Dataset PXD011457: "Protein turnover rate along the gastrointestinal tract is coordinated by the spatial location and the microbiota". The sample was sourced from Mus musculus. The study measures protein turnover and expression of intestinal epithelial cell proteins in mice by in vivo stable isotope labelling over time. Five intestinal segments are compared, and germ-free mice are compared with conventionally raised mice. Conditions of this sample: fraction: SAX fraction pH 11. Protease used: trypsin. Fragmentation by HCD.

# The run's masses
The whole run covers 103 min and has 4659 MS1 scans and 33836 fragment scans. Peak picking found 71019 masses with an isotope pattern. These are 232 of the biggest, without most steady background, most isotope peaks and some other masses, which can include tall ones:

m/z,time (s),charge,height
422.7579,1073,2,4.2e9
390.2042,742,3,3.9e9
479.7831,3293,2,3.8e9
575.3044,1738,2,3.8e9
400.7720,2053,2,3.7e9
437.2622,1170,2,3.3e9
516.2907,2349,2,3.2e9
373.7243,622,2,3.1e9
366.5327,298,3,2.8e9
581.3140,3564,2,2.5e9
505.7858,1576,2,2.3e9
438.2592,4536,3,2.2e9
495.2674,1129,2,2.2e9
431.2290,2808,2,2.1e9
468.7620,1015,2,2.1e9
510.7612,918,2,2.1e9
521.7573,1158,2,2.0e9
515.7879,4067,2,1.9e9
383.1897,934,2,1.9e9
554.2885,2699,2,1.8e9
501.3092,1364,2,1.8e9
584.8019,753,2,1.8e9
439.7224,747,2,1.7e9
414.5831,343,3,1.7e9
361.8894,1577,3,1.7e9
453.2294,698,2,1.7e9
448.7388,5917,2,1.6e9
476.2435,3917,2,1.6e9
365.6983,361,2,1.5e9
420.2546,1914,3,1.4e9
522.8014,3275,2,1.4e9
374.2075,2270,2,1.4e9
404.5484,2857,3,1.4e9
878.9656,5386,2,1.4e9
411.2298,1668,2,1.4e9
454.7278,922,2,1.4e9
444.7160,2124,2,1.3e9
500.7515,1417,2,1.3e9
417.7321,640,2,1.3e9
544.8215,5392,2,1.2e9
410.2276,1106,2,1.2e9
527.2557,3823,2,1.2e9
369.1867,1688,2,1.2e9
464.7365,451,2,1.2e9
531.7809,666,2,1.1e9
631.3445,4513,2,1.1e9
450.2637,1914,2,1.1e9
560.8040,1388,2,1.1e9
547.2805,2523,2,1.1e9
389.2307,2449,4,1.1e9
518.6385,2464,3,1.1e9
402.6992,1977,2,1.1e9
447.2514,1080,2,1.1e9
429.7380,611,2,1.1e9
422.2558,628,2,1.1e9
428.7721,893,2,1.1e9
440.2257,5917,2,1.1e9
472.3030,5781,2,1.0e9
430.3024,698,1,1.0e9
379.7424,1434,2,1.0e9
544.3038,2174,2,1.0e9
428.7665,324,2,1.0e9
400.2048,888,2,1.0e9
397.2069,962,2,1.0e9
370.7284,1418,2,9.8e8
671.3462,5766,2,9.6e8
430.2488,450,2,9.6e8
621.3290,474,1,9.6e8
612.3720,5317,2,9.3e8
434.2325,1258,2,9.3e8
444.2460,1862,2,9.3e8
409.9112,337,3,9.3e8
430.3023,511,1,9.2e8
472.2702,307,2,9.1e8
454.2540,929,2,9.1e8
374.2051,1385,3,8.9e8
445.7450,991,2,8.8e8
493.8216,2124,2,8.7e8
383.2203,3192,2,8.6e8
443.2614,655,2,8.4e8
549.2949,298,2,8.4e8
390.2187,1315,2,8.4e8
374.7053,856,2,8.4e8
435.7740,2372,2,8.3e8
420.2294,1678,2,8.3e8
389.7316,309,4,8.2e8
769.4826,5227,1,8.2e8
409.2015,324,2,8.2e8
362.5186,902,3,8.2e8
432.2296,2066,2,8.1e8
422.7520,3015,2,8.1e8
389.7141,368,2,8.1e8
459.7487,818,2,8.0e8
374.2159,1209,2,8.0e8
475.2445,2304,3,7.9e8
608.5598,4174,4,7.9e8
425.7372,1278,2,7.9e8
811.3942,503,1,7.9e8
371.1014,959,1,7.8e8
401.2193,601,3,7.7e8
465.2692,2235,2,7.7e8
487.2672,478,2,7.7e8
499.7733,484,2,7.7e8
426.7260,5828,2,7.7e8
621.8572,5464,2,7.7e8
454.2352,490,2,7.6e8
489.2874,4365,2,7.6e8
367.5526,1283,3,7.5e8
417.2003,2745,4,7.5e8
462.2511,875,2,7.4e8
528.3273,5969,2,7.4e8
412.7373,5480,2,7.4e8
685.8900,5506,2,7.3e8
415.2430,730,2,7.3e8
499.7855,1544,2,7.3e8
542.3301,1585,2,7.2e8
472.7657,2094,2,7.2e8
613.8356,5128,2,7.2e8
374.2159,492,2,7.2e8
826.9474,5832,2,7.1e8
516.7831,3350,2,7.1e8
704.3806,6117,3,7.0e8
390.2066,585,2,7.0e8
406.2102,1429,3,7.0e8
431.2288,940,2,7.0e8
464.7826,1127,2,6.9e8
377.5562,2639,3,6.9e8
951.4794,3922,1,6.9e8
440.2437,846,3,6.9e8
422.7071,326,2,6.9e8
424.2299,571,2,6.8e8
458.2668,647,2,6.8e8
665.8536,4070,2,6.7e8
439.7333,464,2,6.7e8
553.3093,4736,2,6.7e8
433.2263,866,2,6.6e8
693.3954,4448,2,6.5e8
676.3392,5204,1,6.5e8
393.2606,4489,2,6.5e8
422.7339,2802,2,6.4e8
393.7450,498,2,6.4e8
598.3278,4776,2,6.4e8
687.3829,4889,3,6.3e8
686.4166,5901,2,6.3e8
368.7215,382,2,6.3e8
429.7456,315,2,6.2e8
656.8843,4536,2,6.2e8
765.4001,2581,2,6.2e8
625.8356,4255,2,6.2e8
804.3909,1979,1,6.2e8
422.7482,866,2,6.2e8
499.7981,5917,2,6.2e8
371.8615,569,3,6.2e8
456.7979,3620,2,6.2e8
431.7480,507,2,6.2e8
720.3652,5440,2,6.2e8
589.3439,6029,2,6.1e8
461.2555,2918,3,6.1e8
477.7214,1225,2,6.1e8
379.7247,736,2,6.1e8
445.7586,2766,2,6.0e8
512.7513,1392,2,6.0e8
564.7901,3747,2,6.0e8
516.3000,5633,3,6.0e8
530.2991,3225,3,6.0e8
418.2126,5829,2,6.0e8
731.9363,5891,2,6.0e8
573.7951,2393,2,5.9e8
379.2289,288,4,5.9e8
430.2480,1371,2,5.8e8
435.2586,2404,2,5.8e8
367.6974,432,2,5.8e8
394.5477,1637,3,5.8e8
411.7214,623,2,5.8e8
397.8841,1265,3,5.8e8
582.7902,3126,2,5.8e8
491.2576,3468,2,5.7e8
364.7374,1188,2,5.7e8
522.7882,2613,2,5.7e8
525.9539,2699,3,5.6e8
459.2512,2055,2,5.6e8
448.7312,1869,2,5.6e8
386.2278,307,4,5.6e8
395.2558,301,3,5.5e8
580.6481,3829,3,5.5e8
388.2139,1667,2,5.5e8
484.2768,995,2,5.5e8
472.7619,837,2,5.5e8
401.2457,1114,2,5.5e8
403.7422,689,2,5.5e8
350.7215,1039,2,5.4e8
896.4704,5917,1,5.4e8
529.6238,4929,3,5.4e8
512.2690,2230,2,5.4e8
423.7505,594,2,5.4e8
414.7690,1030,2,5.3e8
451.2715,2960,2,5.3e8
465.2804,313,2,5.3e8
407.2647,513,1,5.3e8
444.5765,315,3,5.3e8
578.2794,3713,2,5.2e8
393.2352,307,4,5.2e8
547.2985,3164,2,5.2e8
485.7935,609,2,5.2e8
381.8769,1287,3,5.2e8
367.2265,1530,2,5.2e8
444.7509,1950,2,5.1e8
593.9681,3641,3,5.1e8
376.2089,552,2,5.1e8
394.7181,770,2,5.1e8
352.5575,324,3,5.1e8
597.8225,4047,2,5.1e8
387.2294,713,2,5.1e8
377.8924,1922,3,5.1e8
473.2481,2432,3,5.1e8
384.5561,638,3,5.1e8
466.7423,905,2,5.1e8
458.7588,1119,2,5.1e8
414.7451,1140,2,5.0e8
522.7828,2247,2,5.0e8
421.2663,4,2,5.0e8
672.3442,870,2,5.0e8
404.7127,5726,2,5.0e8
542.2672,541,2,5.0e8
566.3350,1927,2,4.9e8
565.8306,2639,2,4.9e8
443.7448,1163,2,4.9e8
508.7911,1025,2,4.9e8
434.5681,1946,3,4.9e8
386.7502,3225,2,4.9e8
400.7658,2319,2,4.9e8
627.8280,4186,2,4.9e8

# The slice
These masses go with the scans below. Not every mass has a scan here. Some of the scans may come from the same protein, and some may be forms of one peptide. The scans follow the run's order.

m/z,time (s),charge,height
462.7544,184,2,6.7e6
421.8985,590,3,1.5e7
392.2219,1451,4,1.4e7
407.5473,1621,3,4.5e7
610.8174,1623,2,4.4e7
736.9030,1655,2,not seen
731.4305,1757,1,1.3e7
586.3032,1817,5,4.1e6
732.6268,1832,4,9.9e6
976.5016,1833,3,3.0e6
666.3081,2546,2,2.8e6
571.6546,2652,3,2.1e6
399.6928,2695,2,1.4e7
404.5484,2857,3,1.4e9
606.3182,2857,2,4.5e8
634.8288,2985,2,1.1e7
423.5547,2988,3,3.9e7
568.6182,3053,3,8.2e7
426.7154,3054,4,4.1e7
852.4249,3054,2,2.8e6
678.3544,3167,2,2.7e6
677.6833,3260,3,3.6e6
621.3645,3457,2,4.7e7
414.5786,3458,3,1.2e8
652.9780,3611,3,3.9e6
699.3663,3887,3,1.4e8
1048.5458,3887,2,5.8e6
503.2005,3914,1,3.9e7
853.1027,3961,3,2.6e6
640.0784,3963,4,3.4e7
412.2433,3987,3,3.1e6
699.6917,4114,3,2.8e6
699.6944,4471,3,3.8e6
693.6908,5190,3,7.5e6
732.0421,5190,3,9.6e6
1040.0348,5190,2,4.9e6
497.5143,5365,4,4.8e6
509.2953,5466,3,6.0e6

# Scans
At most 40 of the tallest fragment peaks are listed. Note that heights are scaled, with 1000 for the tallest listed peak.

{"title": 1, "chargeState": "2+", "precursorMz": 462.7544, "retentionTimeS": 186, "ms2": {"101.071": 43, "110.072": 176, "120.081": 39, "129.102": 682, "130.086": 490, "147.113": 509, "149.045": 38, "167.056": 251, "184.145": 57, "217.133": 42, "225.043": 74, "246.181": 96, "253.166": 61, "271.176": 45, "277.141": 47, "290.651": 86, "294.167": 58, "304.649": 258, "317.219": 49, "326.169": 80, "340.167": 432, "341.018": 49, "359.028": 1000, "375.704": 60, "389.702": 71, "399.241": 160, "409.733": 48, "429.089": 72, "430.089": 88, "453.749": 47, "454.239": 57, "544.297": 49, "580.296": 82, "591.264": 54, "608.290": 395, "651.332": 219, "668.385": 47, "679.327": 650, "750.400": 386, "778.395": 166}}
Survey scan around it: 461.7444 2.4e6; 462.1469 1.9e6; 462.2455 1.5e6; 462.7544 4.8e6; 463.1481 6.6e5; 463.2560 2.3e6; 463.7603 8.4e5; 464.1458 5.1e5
Peak assignments:
* 129.102 = y1-H2O
* 679.327 = b6
* 147.113 = y1
* 130.086 = y1-NH3
* 340.167 = b6^2
* 608.290 = b5
* 750.400 = a7
* 304.649 = b5^2
* 651.332 = a6
* 110.072 = imm H
* 778.395 = b7
* 246.181 = y2
* 580.296 = a5
* 389.702 = b7^2
* 294.167 = b2
* 454.239 = p-NH3^2
* 591.264 = b5-NH3
* 317.219 = y3
* 277.141 = b2-NH3
* 453.749 = p-H2O^2
Top candidate: HRNAEAVK (prob. 99%)

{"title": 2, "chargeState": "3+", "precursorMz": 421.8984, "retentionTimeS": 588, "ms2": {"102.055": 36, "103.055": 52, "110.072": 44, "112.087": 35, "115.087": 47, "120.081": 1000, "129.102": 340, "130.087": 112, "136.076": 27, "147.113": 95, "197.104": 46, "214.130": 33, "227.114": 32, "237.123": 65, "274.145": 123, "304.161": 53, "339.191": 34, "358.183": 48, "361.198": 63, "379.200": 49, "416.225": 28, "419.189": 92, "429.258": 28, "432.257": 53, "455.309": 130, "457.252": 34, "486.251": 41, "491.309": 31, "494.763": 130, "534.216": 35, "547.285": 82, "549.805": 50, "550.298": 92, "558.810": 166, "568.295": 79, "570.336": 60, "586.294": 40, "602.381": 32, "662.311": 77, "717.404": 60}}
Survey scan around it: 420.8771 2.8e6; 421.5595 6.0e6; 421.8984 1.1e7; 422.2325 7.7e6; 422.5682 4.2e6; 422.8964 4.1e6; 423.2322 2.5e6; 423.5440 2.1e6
Peak assignments:
* 120.081 = imm F
* 129.102 = y1-H2O
* 274.145 = y4^2
* 130.087 = y1-NH3
* 147.113 = y1
* 547.285 = y4
* 570.336 = b5
* 717.404 = b6
* 432.257 = y3
* 486.251 = b8-NH3^2
* 102.055 = imm E
* 112.087 = imm R-NH3
* 416.225 = p-NH3^3
Top candidate: SKPRTFDREK (prob. 99%)

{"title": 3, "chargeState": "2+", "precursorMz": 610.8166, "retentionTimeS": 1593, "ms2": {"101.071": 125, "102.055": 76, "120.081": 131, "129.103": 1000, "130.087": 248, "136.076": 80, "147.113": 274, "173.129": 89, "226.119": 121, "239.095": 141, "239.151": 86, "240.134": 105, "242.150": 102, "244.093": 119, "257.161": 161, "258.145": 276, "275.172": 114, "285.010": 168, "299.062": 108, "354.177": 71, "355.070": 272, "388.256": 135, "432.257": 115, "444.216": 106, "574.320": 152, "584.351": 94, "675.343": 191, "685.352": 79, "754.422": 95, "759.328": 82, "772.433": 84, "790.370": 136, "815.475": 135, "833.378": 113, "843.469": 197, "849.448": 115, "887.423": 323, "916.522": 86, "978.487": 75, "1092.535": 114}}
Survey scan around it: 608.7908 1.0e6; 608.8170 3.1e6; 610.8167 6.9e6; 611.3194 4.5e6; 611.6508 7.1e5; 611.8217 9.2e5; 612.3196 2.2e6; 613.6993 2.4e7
Peak assignments:
* 129.103 = y1-H2O
* 258.145 = y2-NH3
* 147.113 = y1
* 130.087 = y1-NH3
* 257.161 = y2-H2O
* 574.320 = y5
* 388.256 = y3
* 120.081 = imm F
* 101.071 = imm Q
* 226.119 = b2-NH3
* 849.448 = y7
* 275.172 = y2
* 1092.535 = y9
* 833.378 = b7
* 685.352 = y6-NH3
* 102.055 = imm E
* 978.487 = y8
* 354.177 = b3-H2O
Top candidate: KNEFQGELQK (prob. 99%)

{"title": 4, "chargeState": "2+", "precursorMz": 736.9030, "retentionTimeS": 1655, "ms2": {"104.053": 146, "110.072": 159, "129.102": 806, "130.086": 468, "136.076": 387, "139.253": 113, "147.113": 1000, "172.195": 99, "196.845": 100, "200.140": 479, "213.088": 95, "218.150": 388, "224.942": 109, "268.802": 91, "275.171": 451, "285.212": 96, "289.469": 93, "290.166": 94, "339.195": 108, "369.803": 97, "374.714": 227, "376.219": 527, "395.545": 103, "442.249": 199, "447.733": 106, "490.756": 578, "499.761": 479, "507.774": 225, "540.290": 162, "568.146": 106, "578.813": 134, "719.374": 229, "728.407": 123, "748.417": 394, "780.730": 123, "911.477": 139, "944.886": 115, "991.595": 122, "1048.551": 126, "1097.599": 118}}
Peak assignments:
* 147.113 = y1
* 129.102 = y1-H2O
* 490.756 = b9-H2O^2
* 376.219 = y4
* 200.140 = a2
* 499.761 = b9^2
* 130.086 = y1-NH3
* 275.171 = y3
* 748.417 = b7
* 218.150 = y2
* 136.076 = imm Y
* 374.714 = b7^2
* 540.290 = b10-H2O^2
* 110.072 = imm H
* 911.477 = b8
* 447.733 = b8-NH3^2
Top candidate: NLVRGHAYSVTGAK (prob. 99%)

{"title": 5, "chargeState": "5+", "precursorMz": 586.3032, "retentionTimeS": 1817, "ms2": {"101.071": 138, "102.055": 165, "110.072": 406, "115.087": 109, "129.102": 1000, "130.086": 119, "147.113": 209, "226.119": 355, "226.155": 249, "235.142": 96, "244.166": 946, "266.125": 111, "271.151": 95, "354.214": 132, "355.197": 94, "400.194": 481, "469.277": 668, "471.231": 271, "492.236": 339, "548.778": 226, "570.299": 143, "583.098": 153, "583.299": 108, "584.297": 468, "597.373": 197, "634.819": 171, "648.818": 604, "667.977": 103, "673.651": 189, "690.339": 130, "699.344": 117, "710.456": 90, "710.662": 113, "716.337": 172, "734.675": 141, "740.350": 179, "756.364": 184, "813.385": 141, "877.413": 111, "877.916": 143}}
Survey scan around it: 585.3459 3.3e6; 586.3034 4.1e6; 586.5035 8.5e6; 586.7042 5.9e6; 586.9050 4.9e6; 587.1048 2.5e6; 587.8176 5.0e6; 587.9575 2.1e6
Peak assignments:
* 129.102 = y1-H2O
* 244.166 = y2
* 469.277 = y4
* 648.818 = b12^2
* 400.194 = b3
* 584.297 = b11^2
* 110.072 = imm H
* 226.119 = internal PQ
* 492.236 = b9^2
* 471.231 = b4
* 226.155 = y2-H2O
* 548.778 = b10^2
* 147.113 = y1
* 597.373 = y5
* 673.651 = b18^3
* 756.364 = b14^2
* 716.337 = b19^3
* 102.055 = imm E
* 877.916 = b16^2+i
* 813.385 = b15^2
* 101.071 = imm Q
* 354.214 = y3-H2O
* 690.339 = b13-H2O^2
* 130.086 = y1-NH3
* 699.344 = b13^2
* 266.125 = internal QH
* 877.413 = b16^2
* 235.142 = y4^2
* 271.151 = b2
* 355.197 = y3-NH3
* 710.456 = y6
Top candidate: RNEAPGSRDLAETNNQHQQALKPQPK (prob. 99%)

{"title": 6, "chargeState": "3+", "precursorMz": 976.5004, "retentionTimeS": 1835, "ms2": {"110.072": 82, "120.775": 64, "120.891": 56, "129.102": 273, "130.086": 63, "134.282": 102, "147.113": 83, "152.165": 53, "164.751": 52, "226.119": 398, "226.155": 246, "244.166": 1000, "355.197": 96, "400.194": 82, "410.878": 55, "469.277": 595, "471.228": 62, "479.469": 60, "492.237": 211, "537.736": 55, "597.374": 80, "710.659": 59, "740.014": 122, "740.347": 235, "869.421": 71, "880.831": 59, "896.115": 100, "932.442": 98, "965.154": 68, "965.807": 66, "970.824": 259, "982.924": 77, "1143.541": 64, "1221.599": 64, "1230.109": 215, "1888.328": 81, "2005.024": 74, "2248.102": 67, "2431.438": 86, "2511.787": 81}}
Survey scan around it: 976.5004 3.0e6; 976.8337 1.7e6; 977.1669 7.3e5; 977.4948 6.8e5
The same neutral mass as scan 5, at another charge and at about the same time. Shared peaks include scan 5's b3, b4, b9^2, y1, y2, y4 and y5.
Peak assignments:
* 244.166 = y2
* 469.277 = y4
* 226.119 = internal PQ
* 129.102 = y1-H2O
* 970.824 = p-NH3^3
* 226.155 = y2-H2O
* 1230.109 = b22^2
* 492.237 = b9^2
* 355.197 = y3-NH3
* 147.113 = y1
* 110.072 = imm H
* 400.194 = b3
* 597.374 = y5
* 1221.599 = b22-NH3^2
* 130.086 = y1-NH3
* 471.228 = b4
Top candidate: RNEAPGSRDLAETNNQHQQALKPQPK (prob. 90%)

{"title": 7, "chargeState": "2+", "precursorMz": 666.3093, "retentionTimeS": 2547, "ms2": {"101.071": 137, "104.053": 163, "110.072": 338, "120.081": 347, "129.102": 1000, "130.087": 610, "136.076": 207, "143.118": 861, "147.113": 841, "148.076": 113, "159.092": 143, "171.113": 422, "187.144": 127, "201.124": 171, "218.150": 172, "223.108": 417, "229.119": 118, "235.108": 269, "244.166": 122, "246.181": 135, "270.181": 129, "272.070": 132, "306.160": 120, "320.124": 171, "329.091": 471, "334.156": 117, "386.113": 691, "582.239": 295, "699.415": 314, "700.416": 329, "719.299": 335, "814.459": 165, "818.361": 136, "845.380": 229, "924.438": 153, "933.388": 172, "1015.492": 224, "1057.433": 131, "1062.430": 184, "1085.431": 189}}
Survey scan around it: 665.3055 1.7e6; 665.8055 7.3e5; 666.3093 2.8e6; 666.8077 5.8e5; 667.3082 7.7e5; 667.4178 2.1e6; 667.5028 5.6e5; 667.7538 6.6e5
Peak assignments:
* 129.102 = y1-H2O
* 143.118 = a2
* 147.113 = y1
* 130.087 = y1-NH3
* 171.113 = b2
* 110.072 = imm H
* 719.299 = y6
* 582.239 = y5
* 1062.430 = y9
* 933.388 = y8
* 104.053 = imm M
* 818.361 = y7
* 270.181 = b3
Top candidate: GIVEDVHC[+57.0215]GSMK (prob. 99%)

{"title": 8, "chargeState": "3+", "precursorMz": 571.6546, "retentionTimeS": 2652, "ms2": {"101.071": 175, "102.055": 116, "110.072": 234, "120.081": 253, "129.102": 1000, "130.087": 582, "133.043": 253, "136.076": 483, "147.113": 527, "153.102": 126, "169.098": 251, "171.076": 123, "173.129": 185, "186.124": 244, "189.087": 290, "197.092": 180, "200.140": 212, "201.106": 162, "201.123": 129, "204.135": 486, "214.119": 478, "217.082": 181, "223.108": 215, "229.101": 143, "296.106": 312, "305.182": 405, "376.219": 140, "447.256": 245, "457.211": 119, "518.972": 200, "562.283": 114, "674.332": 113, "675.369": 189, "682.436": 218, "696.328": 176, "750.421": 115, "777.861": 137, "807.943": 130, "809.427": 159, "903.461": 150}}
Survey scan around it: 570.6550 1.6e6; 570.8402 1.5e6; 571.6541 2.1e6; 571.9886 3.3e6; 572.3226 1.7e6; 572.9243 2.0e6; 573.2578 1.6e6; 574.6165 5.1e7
Peak assignments:
* 129.102 = y1-H2O
* 130.087 = y1-NH3
* 147.113 = y1
* 204.135 = y2
* 214.119 = b2
* 305.182 = y3
* 447.256 = y5
* 186.124 = a2
* 682.436 = b6
* 675.369 = y7
* 197.092 = b2-NH3
* 101.071 = imm Q
* 201.106 = internal PM-CO
* 903.461 = y9
* 229.101 = internal PM
* 376.219 = y4
* 457.211 = internal PMLD
* 750.421 = y14^2
* 562.283 = y6
Top candidate: VNIARKQPMLDAATGK (prob. 99%)

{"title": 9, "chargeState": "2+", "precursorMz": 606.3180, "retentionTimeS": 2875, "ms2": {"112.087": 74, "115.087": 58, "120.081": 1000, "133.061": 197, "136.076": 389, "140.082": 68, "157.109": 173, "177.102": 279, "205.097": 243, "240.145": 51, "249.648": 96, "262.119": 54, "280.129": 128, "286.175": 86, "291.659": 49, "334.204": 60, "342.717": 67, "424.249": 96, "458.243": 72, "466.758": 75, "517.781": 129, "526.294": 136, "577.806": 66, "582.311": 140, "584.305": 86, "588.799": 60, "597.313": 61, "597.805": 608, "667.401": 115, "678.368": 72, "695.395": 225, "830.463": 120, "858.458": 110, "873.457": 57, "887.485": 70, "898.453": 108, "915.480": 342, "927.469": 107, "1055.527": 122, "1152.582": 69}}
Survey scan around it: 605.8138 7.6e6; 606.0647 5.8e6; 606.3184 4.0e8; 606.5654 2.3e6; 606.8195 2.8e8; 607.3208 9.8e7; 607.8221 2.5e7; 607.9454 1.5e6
Peak assignments:
* 120.081 = imm F
* 597.805 = p-NH3^2
* 136.076 = imm Y
* 915.480 = b8-NH3
* 177.102 = internal GF-CO
* 205.097 = internal GF
* 695.395 = b6-NH3
* 133.061 = y2
* 582.311 = b5-NH3
* 280.129 = y3
* 1055.527 = y10
* 858.458 = b7-NH3
* 927.469 = y9
* 466.758 = b8^2
* 112.087 = imm R-NH3
* 458.243 = b8-NH3^2
* 597.313 = p-H2O^2
* 262.119 = y3-H2O
* 291.659 = b5-NH3^2
Top candidate: RQGRTLYGFGG (prob. 90%)

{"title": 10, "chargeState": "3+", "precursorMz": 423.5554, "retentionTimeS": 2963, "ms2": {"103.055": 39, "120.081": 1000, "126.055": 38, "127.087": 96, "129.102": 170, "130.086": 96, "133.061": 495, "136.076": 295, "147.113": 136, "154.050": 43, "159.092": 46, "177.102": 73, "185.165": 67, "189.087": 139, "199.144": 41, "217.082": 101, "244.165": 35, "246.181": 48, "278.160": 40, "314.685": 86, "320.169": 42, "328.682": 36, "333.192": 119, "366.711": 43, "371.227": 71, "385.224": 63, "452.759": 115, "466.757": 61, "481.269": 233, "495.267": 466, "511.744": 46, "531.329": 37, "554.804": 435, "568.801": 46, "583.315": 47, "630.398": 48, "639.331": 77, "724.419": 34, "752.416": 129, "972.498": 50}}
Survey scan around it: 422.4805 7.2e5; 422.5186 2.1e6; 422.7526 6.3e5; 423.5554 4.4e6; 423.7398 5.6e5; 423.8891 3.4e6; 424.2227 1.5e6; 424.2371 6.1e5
Peak assignments:
* 120.081 = imm F
* 133.061 = y2
* 495.267 = b8^2
* 136.076 = imm Y
* 752.416 = b6-NH3
* 639.331 = b5-NH3
* 385.224 = b6^2
* 466.757 = b7^2
* 972.498 = b8-NH3
* 568.801 = b9^2
* 320.169 = b5-NH3^2
* 278.160 = b4^2
* 328.682 = b5^2
Top candidate: [+57.0215]-RQGRTLYGFGG (prob. 60%)

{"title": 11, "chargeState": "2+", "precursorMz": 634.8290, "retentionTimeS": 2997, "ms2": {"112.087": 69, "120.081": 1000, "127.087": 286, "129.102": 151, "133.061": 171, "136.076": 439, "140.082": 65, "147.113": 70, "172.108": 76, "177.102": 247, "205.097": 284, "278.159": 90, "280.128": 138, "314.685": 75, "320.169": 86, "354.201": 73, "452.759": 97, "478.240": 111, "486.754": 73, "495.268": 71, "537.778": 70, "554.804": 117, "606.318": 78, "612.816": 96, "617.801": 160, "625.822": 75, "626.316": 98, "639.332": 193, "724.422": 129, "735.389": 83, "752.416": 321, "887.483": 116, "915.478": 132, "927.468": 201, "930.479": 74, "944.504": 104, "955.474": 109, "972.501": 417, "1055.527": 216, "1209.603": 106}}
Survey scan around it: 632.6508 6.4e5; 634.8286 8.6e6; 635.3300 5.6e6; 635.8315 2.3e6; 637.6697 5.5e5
Peak assignments:
* 120.081 = imm F
* 136.076 = imm Y
* 972.501 = b8-NH3
* 752.416 = b6-NH3
* 205.097 = internal GF
* 177.102 = internal GF-CO
* 1055.527 = y10
* 927.468 = y9
* 639.332 = b5-NH3
* 133.061 = y2
* 280.128 = y3
* 915.478 = b7-NH3
* 626.316 = p-NH3^2
* 320.169 = b5-NH3^2
* 625.822 = p-H2O^2
* 486.754 = b8-NH3^2
* 495.268 = b8^2
* 112.087 = imm R-NH3
Top candidate: [+57.0215]-RQGRTLYGFGG (prob. 40%)

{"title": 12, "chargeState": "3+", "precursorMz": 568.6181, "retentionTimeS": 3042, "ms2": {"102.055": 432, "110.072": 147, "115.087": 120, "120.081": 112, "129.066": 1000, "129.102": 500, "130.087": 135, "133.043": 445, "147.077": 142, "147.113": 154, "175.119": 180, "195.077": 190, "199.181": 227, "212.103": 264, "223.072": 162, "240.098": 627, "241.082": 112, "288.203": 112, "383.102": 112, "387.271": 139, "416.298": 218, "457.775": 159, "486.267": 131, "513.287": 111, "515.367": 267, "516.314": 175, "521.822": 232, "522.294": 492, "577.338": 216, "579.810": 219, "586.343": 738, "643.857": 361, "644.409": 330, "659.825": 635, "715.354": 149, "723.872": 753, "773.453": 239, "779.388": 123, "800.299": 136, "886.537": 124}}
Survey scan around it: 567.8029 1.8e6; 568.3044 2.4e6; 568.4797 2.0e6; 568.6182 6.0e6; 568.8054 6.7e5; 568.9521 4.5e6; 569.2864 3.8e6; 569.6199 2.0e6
Peak assignments:
* 723.872 = y11^2
* 586.343 = y9^2
* 240.098 = b2-H2O
* 129.102 = y1-H2O
* 133.043 = imm C(cam)
* 102.055 = a1
* 643.857 = y10^2
* 644.409 = y5
* 515.367 = y4
* 773.453 = y6
* 521.822 = y8^2
* 416.298 = y3
* 577.338 = y9-H2O^2
* 147.113 = y1
* 715.354 = y11-NH3^2
* 800.299 = b6-H2O
* 130.087 = y1-NH3
* 886.537 = y7
* 779.388 = y12-NH3^2
* 241.082 = b2-NH3
Top candidate: EQC[+57.0215]DERIEEVIRK (prob. 99%)

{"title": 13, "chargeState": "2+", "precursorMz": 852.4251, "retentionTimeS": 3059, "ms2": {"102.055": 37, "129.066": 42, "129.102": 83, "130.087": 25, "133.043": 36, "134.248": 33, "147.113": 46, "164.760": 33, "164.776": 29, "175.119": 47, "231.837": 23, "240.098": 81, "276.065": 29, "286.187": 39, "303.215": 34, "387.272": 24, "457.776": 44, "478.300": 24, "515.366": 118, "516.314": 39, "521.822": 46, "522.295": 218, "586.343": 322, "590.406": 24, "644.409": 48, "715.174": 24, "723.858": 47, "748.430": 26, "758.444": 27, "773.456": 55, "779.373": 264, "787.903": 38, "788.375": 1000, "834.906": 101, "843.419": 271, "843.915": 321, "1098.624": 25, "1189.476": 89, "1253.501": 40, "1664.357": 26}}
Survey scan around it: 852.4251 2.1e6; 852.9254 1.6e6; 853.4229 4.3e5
Same neutral mass as scan 12, in a different charge state and at about the same time. Recurring here: scan 12's y1, y4, y5, y6, y8^2 and y9^2.
Peak assignments:
* 586.343 = y9^2
* 843.915 = p-NH3^2
* 843.419 = p-H2O^2
* 779.373 = b12^2
* 515.366 = y4
* 1189.476 = b9
* 129.102 = y1-H2O
* 240.098 = b2-H2O
* 773.456 = y6
* 644.409 = y5
* 521.822 = y8^2
* 147.113 = y1
* 286.187 = y2-NH3
* 787.903 = y12^2
* 102.055 = a1
* 133.043 = imm C(cam)
* 303.215 = y2
* 276.065 = internal C[+57.0215]D
* 130.087 = y1-NH3
Top candidate: EQC[+57.0215]DERIEEVIRK (prob. 99%)

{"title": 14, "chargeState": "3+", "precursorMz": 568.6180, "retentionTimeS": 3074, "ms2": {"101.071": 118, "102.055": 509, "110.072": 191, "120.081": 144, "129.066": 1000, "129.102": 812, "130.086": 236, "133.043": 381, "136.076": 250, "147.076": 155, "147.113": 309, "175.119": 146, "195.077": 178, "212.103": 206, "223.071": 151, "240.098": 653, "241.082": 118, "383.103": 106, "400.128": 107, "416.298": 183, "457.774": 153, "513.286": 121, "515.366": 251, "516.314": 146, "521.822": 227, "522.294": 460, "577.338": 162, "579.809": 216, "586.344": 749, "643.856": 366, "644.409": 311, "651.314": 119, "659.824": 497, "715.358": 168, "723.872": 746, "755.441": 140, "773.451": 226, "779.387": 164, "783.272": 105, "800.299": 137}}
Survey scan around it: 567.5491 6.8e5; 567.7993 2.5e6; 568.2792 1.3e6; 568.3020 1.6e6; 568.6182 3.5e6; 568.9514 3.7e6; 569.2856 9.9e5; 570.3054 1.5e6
The same precursor as scan 12. Recurring here: that scan's y3, y4, y5, y6, y8^2, y9^2, y10^2 and y11^2.
Peak assignments:
* 129.102 = y1-H2O
* 586.344 = y9^2
* 723.872 = y11^2
* 240.098 = b2-H2O
* 102.055 = a1
* 133.043 = imm C(cam)
* 643.856 = y10^2
* 644.409 = y5
* 147.113 = y1
* 515.366 = y4
* 130.086 = y1-NH3
* 521.822 = y8^2
* 773.451 = y6
* 416.298 = y3
* 715.358 = y11-NH3^2
* 779.387 = y12-NH3^2
* 577.338 = y9-H2O^2
* 755.441 = y6-H2O
* 800.299 = b6-H2O
* 241.082 = b2-NH3
* 101.071 = imm Q
* 400.128 = b3-H2O
Top candidate: EQC[+57.0215]DERIEEVIRK (prob. 99%)

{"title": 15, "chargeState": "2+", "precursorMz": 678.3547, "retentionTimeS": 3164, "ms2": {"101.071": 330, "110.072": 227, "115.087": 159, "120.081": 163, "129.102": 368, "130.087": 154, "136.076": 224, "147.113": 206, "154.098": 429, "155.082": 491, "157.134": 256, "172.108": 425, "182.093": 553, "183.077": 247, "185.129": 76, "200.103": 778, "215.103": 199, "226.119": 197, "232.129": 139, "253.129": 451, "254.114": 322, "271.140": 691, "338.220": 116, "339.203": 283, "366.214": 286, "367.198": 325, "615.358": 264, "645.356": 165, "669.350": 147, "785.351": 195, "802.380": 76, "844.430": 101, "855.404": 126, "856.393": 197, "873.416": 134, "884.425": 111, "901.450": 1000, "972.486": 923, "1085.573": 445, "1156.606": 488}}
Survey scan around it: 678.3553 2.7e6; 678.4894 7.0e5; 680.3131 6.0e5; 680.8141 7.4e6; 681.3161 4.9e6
Peak assignments:
* 901.450 = y8
* 972.486 = y9
* 200.103 = b2
* 271.140 = b3
* 182.093 = b2-H2O
* 1156.606 = y11
* 253.129 = b3-H2O
* 1085.573 = y10
* 172.108 = a2
* 101.071 = a1
* 367.198 = b4-NH3
* 254.114 = b3-NH3
* 366.214 = b4-H2O
* 615.358 = y5
* 157.134 = internal AL-CO
* 183.077 = b2-NH3
* 215.103 = y2-NH3
* 669.350 = p-H2O^2
* 232.129 = y2
* 884.425 = y8-NH3
* 844.430 = y7
* 185.129 = internal AL
Top candidate: QAALAGNDRNINV (prob. 99%)

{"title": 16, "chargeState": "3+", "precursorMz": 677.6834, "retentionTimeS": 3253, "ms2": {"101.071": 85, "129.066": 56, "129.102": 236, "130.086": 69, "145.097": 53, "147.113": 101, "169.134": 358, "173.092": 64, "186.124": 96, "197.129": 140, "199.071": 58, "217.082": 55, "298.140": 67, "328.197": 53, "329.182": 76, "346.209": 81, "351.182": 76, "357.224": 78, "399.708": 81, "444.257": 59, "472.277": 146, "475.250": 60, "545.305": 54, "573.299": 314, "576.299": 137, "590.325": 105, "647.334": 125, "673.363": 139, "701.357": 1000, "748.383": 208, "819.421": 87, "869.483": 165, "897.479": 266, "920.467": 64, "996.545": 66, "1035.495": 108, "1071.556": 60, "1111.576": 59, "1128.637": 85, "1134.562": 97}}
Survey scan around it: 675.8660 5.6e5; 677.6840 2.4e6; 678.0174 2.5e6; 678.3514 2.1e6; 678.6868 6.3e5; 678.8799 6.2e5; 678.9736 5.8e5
Peak assignments:
* 701.357 = b6
* 169.134 = internal PV-CO
* 573.299 = b5
* 897.479 = b8
* 129.102 = y1-H2O
* 748.383 = y7
* 869.483 = a8
* 197.129 = internal PV
* 673.363 = a6
* 576.299 = y5
* 647.334 = y6
* 1035.495 = y10
* 147.113 = y1
* 1134.562 = y11
* 819.421 = y8
* 101.071 = imm Q
* 399.708 = b7^2
* 346.209 = y3
* 357.224 = b3
* 329.182 = y3-NH3
* 351.182 = b6^2
* 130.086 = y1-NH3
* 996.545 = b9
* 173.092 = internal TA
* 920.467 = y9
* 475.250 = y4
* 1111.576 = b10
* 444.257 = b4
* 199.071 = internal SE-H2O
* 217.082 = internal SE
* 545.305 = a5
* 328.197 = y3-H2O
* 145.097 = internal TA-CO
Top candidate: RSLSEQPVVDTATATEQAK (prob. 99%)

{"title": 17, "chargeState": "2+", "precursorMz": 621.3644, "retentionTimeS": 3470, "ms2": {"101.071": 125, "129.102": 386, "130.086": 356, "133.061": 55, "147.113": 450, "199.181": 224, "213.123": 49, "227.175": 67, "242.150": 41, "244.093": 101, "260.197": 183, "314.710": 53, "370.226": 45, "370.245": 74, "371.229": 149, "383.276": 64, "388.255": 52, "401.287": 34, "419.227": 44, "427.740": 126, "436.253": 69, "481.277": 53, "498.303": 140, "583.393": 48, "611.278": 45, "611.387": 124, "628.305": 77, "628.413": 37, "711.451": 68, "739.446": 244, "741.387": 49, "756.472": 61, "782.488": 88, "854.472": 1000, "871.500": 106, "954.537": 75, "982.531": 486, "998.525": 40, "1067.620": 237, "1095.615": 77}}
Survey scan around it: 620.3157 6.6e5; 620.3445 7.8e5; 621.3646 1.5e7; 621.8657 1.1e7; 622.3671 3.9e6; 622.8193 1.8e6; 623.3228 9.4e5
Peak assignments:
* 854.472 = b7
* 982.531 = b8
* 147.113 = y1
* 129.102 = y1-H2O
* 130.086 = y1-NH3
* 739.446 = b6
* 1067.620 = a9
* 199.181 = a2
* 260.197 = y2
* 371.229 = y3-NH3
* 498.303 = b4
* 427.740 = b7^2
* 101.071 = imm Q
* 611.387 = b5
* 244.093 = internal QD
* 1095.615 = b9
* 954.537 = a8
* 370.245 = y3-H2O
* 711.451 = a6
* 227.175 = b2
* 383.276 = b3
* 481.277 = b4-NH3
* 388.255 = y3
* 583.393 = a5
* 370.226 = b6^2
* 419.227 = b7-NH3^2
* 242.150 = internal LQ
* 998.525 = y8-NH3
Top candidate: LIRDLQDQLK (prob. 99%)

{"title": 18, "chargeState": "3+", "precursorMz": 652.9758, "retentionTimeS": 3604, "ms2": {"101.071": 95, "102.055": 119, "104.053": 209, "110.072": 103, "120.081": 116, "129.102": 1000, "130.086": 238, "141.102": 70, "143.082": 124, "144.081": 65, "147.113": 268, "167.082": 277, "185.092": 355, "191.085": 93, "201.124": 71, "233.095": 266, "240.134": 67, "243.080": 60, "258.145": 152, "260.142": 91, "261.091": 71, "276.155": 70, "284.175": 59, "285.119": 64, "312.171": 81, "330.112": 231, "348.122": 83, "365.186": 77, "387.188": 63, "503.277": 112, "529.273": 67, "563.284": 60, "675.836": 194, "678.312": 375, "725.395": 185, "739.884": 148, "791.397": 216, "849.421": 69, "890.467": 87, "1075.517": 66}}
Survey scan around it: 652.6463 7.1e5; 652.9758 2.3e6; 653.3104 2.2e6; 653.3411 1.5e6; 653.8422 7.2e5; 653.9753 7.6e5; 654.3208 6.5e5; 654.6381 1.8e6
Peak assignments:
* 129.102 = y1-H2O
* 147.113 = y1
* 233.095 = a2
* 130.086 = y1-NH3
* 330.112 = b3-H2O
* 104.053 = imm M
* 675.836 = y11^2
* 258.145 = y2-H2O
* 739.884 = y12^2
* 102.055 = a1
* 120.081 = imm F
* 503.277 = y8^2
* 101.071 = imm Q
* 348.122 = b3
* 261.091 = b2
* 276.155 = y2
* 387.188 = y3-NH3
* 243.080 = b2-H2O
Top candidate: EMSMKTEDAQRVFQEK (prob. 90%)

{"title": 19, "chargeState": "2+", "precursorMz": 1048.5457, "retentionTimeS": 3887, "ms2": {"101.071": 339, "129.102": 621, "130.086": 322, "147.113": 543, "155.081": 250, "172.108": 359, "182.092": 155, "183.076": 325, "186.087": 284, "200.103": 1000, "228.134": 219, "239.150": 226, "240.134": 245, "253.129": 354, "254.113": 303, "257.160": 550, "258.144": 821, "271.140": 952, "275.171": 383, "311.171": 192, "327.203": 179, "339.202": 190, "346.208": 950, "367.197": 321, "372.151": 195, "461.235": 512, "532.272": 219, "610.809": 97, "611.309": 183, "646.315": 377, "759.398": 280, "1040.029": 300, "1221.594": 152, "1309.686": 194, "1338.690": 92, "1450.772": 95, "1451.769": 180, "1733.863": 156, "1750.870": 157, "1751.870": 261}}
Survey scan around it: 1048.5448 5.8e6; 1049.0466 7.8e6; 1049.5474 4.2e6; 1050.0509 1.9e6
Peak assignments:
* 200.103 = b2
* 271.140 = b3
* 346.208 = y3
* 258.144 = y2-NH3
* 129.102 = y1-H2O
* 257.160 = y2-H2O
* 147.113 = y1
* 461.235 = y4
* 275.171 = y2
* 646.315 = y6
* 172.108 = a2
* 253.129 = b3-H2O
* 101.071 = a1
* 183.076 = b2-NH3
* 130.086 = y1-NH3
* 367.197 = b4-NH3
* 254.113 = b3-NH3
* 1040.029 = p-NH3^2
* 186.087 = internal NA
* 759.398 = y7
* 1751.870 = b17+i
* 532.272 = y5
* 228.134 = internal NI
* 372.151 = internal NADA
* 327.203 = internal INV
* 1750.870 = b17
* 1733.863 = b17-NH3
* 182.092 = b2-H2O
* 1221.594 = b12-NH3
* 610.809 = b12-H2O^2
* 1450.772 = b14
Top candidate: QAALAGNDRNINVLNADAQK (prob. 90%)

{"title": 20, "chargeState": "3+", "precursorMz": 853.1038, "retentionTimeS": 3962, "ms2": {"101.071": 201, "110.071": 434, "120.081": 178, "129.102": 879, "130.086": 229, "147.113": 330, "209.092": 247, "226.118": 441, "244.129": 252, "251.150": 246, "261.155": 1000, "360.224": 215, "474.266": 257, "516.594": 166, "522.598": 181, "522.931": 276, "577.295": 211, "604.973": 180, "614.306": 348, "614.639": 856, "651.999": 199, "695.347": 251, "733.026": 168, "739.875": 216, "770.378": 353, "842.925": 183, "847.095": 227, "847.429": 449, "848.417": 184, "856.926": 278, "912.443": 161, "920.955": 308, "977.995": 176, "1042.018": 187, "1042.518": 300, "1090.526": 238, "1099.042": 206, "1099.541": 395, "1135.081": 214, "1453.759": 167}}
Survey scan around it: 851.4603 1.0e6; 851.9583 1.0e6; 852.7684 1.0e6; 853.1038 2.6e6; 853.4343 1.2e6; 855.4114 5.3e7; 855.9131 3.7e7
Peak assignments:
* 261.155 = y2
* 129.102 = y1-H2O
* 847.429 = p-NH3^3+i
* 110.071 = imm H
* 1099.541 = b18^2+i
* 770.378 = b6
* 147.113 = y1
* 920.955 = b15^2
* 1042.518 = b17^2+i
* 856.926 = b14^2
* 474.266 = y4
* 244.129 = y2-NH3
* 695.347 = y12^2
* 1090.526 = b18-NH3^2
* 130.086 = y1-NH3
* 847.095 = p-NH3^3
* 739.875 = b12^2
* 360.224 = y3
* 1099.042 = b18^2
* 101.071 = a1
* 1042.018 = b17^2
* 848.417 = b14-NH3^2
* 120.081 = imm F
* 912.443 = b15-NH3^2
Top candidate: QREQLDRIQSSHSFQLENVNK picked at isotope +1 (prob. 90%)

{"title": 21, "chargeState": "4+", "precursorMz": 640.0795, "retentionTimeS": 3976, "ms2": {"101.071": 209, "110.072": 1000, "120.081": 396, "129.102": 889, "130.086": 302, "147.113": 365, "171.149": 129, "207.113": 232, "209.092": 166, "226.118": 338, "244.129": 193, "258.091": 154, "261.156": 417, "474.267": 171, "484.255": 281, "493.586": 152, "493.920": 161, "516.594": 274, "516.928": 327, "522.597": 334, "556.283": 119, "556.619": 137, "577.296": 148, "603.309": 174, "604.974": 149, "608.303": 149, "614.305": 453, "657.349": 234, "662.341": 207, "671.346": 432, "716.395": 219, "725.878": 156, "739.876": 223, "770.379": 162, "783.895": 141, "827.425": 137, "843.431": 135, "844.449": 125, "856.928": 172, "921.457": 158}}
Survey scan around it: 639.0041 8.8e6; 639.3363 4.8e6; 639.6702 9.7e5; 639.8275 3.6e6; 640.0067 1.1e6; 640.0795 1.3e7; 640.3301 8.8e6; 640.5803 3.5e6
Peak assignments:
* 110.072 = imm H
* 129.102 = y1-H2O
* 614.305 = b15^3
* 671.346 = b11^2
* 261.156 = y2
* 120.081 = imm F
* 147.113 = y1
* 522.597 = b13^3
* 130.086 = y1-NH3
* 739.876 = b12^2
* 716.395 = y6
* 101.071 = a1
* 662.341 = b11-H2O^2
* 244.129 = y2-NH3
* 603.309 = y5
* 856.928 = b14^2
* 474.267 = y4
* 770.379 = b6
* 493.920 = b12^3+i
* 493.586 = b12^3
* 827.425 = y7-NH3
* 844.449 = y7
Top candidate: QREQLDRIQSSHSFQLENVNK picked at isotope +1 (prob. 99%)

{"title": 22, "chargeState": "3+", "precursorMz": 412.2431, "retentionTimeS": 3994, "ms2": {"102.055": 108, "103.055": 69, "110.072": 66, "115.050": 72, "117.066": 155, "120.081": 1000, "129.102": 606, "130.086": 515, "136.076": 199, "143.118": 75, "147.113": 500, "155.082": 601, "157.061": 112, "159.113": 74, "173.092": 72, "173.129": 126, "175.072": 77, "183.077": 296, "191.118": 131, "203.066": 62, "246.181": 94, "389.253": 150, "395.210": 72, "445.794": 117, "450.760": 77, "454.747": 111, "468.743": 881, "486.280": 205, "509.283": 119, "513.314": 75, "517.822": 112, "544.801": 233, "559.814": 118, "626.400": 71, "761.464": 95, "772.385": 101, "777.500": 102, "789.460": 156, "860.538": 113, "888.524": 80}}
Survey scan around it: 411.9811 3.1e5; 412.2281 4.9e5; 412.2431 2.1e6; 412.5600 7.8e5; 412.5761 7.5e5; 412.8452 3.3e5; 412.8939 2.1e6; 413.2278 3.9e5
Peak assignments:
* 129.102 = y1-H2O
* 130.086 = y1-NH3
* 147.113 = y1
* 183.077 = b2-H2O
* 136.076 = imm Y
* 389.253 = y6^2
* 445.794 = y7^2
* 517.822 = y9^2
* 102.055 = a1
* 777.500 = y6
* 246.181 = y2
* 173.092 = a2
Top candidate: EAGSIVRLYVK (prob. 99%)

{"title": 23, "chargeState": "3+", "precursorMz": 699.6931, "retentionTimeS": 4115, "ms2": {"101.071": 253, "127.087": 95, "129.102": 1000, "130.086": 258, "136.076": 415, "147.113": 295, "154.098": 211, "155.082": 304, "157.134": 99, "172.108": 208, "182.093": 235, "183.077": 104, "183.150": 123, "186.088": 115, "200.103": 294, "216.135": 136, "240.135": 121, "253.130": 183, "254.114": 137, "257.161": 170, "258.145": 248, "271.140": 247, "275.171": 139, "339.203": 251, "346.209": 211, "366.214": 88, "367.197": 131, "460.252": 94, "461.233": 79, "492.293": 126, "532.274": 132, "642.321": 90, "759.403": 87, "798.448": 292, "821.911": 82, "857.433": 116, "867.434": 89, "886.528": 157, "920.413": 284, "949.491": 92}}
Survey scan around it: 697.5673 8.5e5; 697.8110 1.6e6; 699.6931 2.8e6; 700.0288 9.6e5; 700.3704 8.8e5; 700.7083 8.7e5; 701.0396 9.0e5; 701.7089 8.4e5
Peak assignments:
* 129.102 = y1-H2O
* 147.113 = y1
* 200.103 = b2
* 130.086 = y1-NH3
* 101.071 = a1
* 258.145 = y2-NH3
* 271.140 = b3
* 182.093 = b2-H2O
* 346.209 = y3
* 172.108 = a2
* 253.130 = b3-H2O
* 257.161 = y2-H2O
* 275.171 = y2
* 254.114 = b3-NH3
* 532.274 = y5
* 367.197 = b4-NH3
* 857.433 = y16^2
* 186.088 = internal NA
* 183.077 = b2-NH3
* 949.491 = y18^2
* 867.434 = b17-H2O^2
* 366.214 = b4-H2O
* 759.403 = y7
* 821.911 = y15^2
* 461.233 = y4
Top candidate: QAALAGNDRN[+0.9840]INVLNADAQK (prob. 35%); alternatively QAALAGNDRNIN[+0.9840]VLNADAQK (prob. 35%); alternatively QAALAGN[+0.9840]DRNINVLNADAQK (prob. 25%)

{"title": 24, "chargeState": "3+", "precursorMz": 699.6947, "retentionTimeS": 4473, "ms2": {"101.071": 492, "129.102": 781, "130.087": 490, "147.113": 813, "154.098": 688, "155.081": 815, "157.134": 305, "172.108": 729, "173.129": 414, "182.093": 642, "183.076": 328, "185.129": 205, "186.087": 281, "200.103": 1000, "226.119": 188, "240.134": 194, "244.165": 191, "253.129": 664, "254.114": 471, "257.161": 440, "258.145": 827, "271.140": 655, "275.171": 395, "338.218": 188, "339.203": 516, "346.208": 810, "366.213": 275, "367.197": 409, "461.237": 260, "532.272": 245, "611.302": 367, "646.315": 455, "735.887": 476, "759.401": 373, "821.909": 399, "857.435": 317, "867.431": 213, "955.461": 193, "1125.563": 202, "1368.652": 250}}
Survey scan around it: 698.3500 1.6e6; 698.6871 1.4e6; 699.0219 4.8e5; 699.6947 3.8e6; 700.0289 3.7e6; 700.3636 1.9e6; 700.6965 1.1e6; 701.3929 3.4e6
Compared with scan 19, this peptide measures about 0.99 Da heavier. Shared peaks include that scan's b3, y1, y2, y3, y4, y5, y6 and y7.
Peak assignments:
* 200.103 = b2
* 258.145 = y2-NH3
* 147.113 = y1
* 346.208 = y3
* 129.102 = y1-H2O
* 172.108 = a2
* 253.129 = b3-H2O
* 271.140 = b3
* 182.093 = b2-H2O
* 101.071 = a1
* 130.087 = y1-NH3
* 735.887 = y13^2
* 254.114 = b3-NH3
* 646.315 = y6
* 257.161 = y2-H2O
* 367.197 = b4-NH3
* 821.909 = y15^2
* 275.171 = y2
* 759.401 = y7
* 611.302 = b12-H2O^2
* 183.076 = b2-NH3
* 857.435 = y16^2
* 157.134 = internal AL-CO
* 186.087 = internal NA
* 366.213 = b4-H2O
* 461.237 = y4
* 532.272 = y5
* 867.431 = b17-H2O^2
* 185.129 = internal AL
* 1125.563 = b11
Top candidate: QAALAGN[+0.9840]DRNINVLNADAQK (prob. 90%); alternatively QAALAGNDRN[+0.9840]INVLNADAQK (prob. 5%)

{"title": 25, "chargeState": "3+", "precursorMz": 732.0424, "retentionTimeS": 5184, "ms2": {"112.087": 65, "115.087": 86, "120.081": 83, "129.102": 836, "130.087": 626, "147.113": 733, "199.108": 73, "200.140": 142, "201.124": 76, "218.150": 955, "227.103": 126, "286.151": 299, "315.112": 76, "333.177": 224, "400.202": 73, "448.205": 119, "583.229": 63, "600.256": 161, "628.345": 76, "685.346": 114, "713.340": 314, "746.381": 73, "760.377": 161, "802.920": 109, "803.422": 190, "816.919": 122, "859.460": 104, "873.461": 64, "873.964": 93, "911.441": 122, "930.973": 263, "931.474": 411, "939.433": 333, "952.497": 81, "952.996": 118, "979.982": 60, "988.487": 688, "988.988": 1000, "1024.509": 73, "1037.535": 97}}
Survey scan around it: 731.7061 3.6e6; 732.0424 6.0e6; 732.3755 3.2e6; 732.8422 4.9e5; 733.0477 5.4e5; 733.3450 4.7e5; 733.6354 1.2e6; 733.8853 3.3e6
Peak assignments: none made
Top candidate: not identified

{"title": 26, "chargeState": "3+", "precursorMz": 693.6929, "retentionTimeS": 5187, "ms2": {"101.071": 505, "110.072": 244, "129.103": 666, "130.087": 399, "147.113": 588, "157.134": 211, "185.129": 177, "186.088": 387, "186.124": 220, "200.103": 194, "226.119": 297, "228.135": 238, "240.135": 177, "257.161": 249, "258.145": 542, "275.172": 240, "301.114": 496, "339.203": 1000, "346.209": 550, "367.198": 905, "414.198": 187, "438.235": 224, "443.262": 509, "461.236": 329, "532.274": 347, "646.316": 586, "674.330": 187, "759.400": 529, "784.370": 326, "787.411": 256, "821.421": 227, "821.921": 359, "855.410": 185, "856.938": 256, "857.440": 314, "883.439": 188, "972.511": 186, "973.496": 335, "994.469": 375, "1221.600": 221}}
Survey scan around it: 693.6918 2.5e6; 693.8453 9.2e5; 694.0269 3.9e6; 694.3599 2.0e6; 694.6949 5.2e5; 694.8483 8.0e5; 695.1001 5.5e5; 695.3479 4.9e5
Relative to scan 19, this peptide measures about 17.02 Da lighter. The peaks in common include scan 19's y1, y2, y3, y4, y5, y6 and y7.
Peak assignments:
* 339.203 = a4
* 367.198 = b4
* 129.103 = y1-H2O
* 147.113 = y1
* 646.316 = y6
* 346.209 = y3
* 258.145 = y2-NH3
* 759.400 = y7
* 101.071 = imm Q
* 301.114 = internal NAD
* 130.087 = y1-NH3
* 186.088 = internal NA
* 994.469 = b10
* 821.921 = y15^2+i
* 532.274 = y5
* 461.236 = y4
* 857.440 = y16^2+i
* 226.119 = a3
* 856.938 = y16^2
* 257.161 = y2-H2O
* 275.172 = y2
* 228.135 = internal NI
* 821.421 = y15^2
* 438.235 = b5
* 1221.600 = b12
* 157.134 = internal AL-CO
* 200.103 = internal AQ
* 414.198 = internal LNAD
* 972.511 = y9
* 185.129 = internal AL
Top candidate: [-17.0265]-QAALAGNDRNINVLNADAQK (prob. 99%)

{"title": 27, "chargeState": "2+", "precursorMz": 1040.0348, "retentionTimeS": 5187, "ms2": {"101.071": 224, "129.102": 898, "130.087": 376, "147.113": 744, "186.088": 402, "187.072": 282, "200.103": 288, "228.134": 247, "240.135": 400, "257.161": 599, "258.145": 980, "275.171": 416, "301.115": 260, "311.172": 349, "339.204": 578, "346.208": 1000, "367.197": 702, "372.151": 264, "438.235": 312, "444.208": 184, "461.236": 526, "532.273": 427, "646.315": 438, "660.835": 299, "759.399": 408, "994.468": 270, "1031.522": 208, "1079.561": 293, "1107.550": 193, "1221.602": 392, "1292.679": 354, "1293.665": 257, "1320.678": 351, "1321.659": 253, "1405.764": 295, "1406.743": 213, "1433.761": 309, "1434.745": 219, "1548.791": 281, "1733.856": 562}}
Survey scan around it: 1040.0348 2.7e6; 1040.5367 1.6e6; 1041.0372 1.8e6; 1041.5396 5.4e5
The same neutral mass as scan 26, in a different charge state and at about the same time. Shared peaks include scan 26's b12, y1, y2, y3, y4, y5, y6 and y7.
Peak assignments:
* 346.208 = y3
* 258.145 = y2-NH3
* 129.102 = y1-H2O
* 147.113 = y1
* 367.197 = b4
* 257.161 = y2-H2O
* 339.204 = a4
* 1733.856 = b17
* 461.236 = y4
* 646.315 = y6
* 532.273 = y5
* 275.171 = y2
* 759.399 = y7
* 186.088 = internal NA
* 1221.602 = b12
* 130.087 = y1-NH3
* 438.235 = b5
* 1433.761 = b14
* 660.835 = b13^2
* 1079.561 = a11
* 200.103 = internal AQ
* 187.072 = internal AD
* 994.468 = b10
* 372.151 = internal NADA
* 301.115 = internal NAD
* 228.134 = internal NI
* 101.071 = imm Q
* 1031.522 = p-NH3^2
* 1107.550 = b11
* 444.208 = y4-NH3
Top candidate: [-17.0265]-QAALAGNDRNINVLNADAQK (prob. 99%)

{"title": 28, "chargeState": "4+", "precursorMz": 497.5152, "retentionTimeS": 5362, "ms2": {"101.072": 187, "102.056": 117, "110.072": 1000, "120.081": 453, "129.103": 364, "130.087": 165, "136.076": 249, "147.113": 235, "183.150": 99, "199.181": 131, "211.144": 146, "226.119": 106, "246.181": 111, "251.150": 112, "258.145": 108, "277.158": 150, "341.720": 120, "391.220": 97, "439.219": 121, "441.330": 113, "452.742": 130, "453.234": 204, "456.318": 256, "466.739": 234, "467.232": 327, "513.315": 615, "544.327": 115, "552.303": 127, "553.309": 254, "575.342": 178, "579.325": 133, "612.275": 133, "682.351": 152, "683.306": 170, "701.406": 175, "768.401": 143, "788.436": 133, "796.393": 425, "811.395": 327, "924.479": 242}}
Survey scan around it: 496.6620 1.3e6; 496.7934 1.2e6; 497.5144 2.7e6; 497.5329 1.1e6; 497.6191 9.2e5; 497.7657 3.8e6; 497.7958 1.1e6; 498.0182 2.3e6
Peak assignments:
* 110.072 = imm H
* 796.393 = b7-NH3
* 129.103 = y1-H2O
* 467.232 = b8-NH3^2
* 811.395 = y6
* 553.309 = y4
* 136.076 = imm Y
* 924.479 = y7
* 147.113 = y1
* 466.739 = b8-H2O^2
* 101.072 = a1
* 683.306 = b6-NH3
* 130.087 = y1-NH3
* 682.351 = y5
* 277.158 = y4^2
* 612.275 = b5-NH3
* 102.056 = imm E
* 251.150 = internal LH
Top candidate: QDTQRALHLLEEYRSK (prob. 90%)

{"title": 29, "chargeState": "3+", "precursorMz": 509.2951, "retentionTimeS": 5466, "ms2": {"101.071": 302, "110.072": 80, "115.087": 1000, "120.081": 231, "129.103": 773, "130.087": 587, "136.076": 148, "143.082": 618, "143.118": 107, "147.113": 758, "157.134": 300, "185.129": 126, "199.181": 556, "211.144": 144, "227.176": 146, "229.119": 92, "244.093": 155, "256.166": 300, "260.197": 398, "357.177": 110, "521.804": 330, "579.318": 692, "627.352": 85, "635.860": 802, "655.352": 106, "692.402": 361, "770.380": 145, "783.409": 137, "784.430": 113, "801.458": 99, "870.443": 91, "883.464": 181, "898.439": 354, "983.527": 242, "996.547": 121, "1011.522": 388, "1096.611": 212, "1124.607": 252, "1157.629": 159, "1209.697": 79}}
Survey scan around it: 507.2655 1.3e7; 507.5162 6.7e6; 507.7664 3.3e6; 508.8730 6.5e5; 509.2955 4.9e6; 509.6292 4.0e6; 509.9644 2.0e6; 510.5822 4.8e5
Peak assignments:
* 115.087 = a2
* 635.860 = y11^2
* 129.103 = y1-H2O
* 147.113 = y1
* 579.318 = y10^2
* 143.082 = b2
* 130.087 = y1-NH3
* 199.181 = internal LL-CO
* 260.197 = y2
* 692.402 = y12^2
* 521.804 = y9^2
* 101.071 = imm Q
* 157.134 = internal AL-CO
* 256.166 = b3
* 1157.629 = y10
* 244.093 = internal DQ
* 227.176 = internal LL
* 185.129 = internal AL
* 784.430 = y7-NH3
* 357.177 = internal LDQ
* 801.458 = y7
* 229.119 = internal LD
* 627.352 = y6-H2O
Top candidate: AALLDQIREGAQLK (prob. 99%)

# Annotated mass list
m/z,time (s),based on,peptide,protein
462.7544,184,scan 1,HRNAEAVK,Ap3d1
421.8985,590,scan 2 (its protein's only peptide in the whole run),SKPRTFDREK,Interferon-gamma-inducible GTPase Ifgga5 protein (J7PCH3) (rests on one peptide)
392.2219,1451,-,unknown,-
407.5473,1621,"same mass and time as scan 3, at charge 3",KNEFQGELQK,Golm1
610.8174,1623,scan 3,KNEFQGELQK,Golm1
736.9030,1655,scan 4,NLVRGHAYSVTGAK,Capn1
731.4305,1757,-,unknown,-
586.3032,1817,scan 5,RNEAPGSRDLAETNNQHQQALKPQPK,Golm1
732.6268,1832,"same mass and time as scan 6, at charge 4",RNEAPGSRDLAETNNQHQQALKPQPK,Golm1
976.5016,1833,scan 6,RNEAPGSRDLAETNNQHQQALKPQPK,Golm1
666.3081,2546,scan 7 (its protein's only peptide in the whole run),GIVEDVHC[+57.0215]GSMK,Smarca2 (rests on one peptide)
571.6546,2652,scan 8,VNIARKQPMLDAATGK,Nelfe
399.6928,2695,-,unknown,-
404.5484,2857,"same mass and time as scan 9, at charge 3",RQGRTLYGFGG,H4c1
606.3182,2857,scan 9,RQGRTLYGFGG,H4c1
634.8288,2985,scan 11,[+57.0215]-RQGRTLYGFGG (only a guess),"H4c1, if the peptide is right"
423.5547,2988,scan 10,[+57.0215]-RQGRTLYGFGG (uncertain),"H4c1, if the peptide is right"
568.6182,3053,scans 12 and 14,EQC[+57.0215]DERIEEVIRK,Golm1
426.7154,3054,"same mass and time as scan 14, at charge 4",EQC[+57.0215]DERIEEVIRK,Golm1
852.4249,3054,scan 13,EQC[+57.0215]DERIEEVIRK,Golm1
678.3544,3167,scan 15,QAALAGNDRNINV,Golm1
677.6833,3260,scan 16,RSLSEQPVVDTATATEQAK,Nelfe
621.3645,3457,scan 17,LIRDLQDQLK,Golm1
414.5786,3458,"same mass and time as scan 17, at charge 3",LIRDLQDQLK,Golm1
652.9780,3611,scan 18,EMSMKTEDAQRVFQEK,Rp2
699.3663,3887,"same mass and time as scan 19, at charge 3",QAALAGNDRNINVLNADAQK,Golm1
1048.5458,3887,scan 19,QAALAGNDRNINVLNADAQK,Golm1
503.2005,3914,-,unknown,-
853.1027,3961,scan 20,QREQLDRIQSSHSFQLENVNK picked at isotope +1,Golm1
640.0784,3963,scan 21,QREQLDRIQSSHSFQLENVNK picked at isotope +1,Golm1
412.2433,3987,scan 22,EAGSIVRLYVK,Dlg1
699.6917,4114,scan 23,QAALAGNDRN[+0.9840]INVLNADAQK (site uncertain),Golm1
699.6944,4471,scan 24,QAALAGN[+0.9840]DRNINVLNADAQK (site uncertain),Golm1
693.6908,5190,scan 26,[-17.0265]-QAALAGNDRNINVLNADAQK,Golm1
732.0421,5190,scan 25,unknown,-
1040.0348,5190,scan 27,[-17.0265]-QAALAGNDRNINVLNADAQK,Golm1
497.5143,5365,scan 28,QDTQRALHLLEEYRSK,Dlg1
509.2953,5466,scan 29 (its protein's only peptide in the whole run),AALLDQIREGAQLK,Wasl (rests on one peptide)

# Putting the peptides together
- Scans 3, 5, 6, 12, 13, 14, 15, 17, 19, 20, 21, 23, 24, 26 and 27: 7 peptides of Golgi membrane protein 1 (Golm1, Q91XA2). These scans cover residues 67-97, 116-125, 168-206 and 346-365 of its 393 residues.
- Scans 8 and 16: 2 peptides of Negative elongation factor E (Nelfe, P19426). These scans cover residues 48-66 and 331-346 of its 375 residues.
- Scans 22 and 28: 2 peptides of Disks large homolog 1 (Dlg1, Q811D0). These scans cover residues 6-21 and 298-308 of its 905 residues.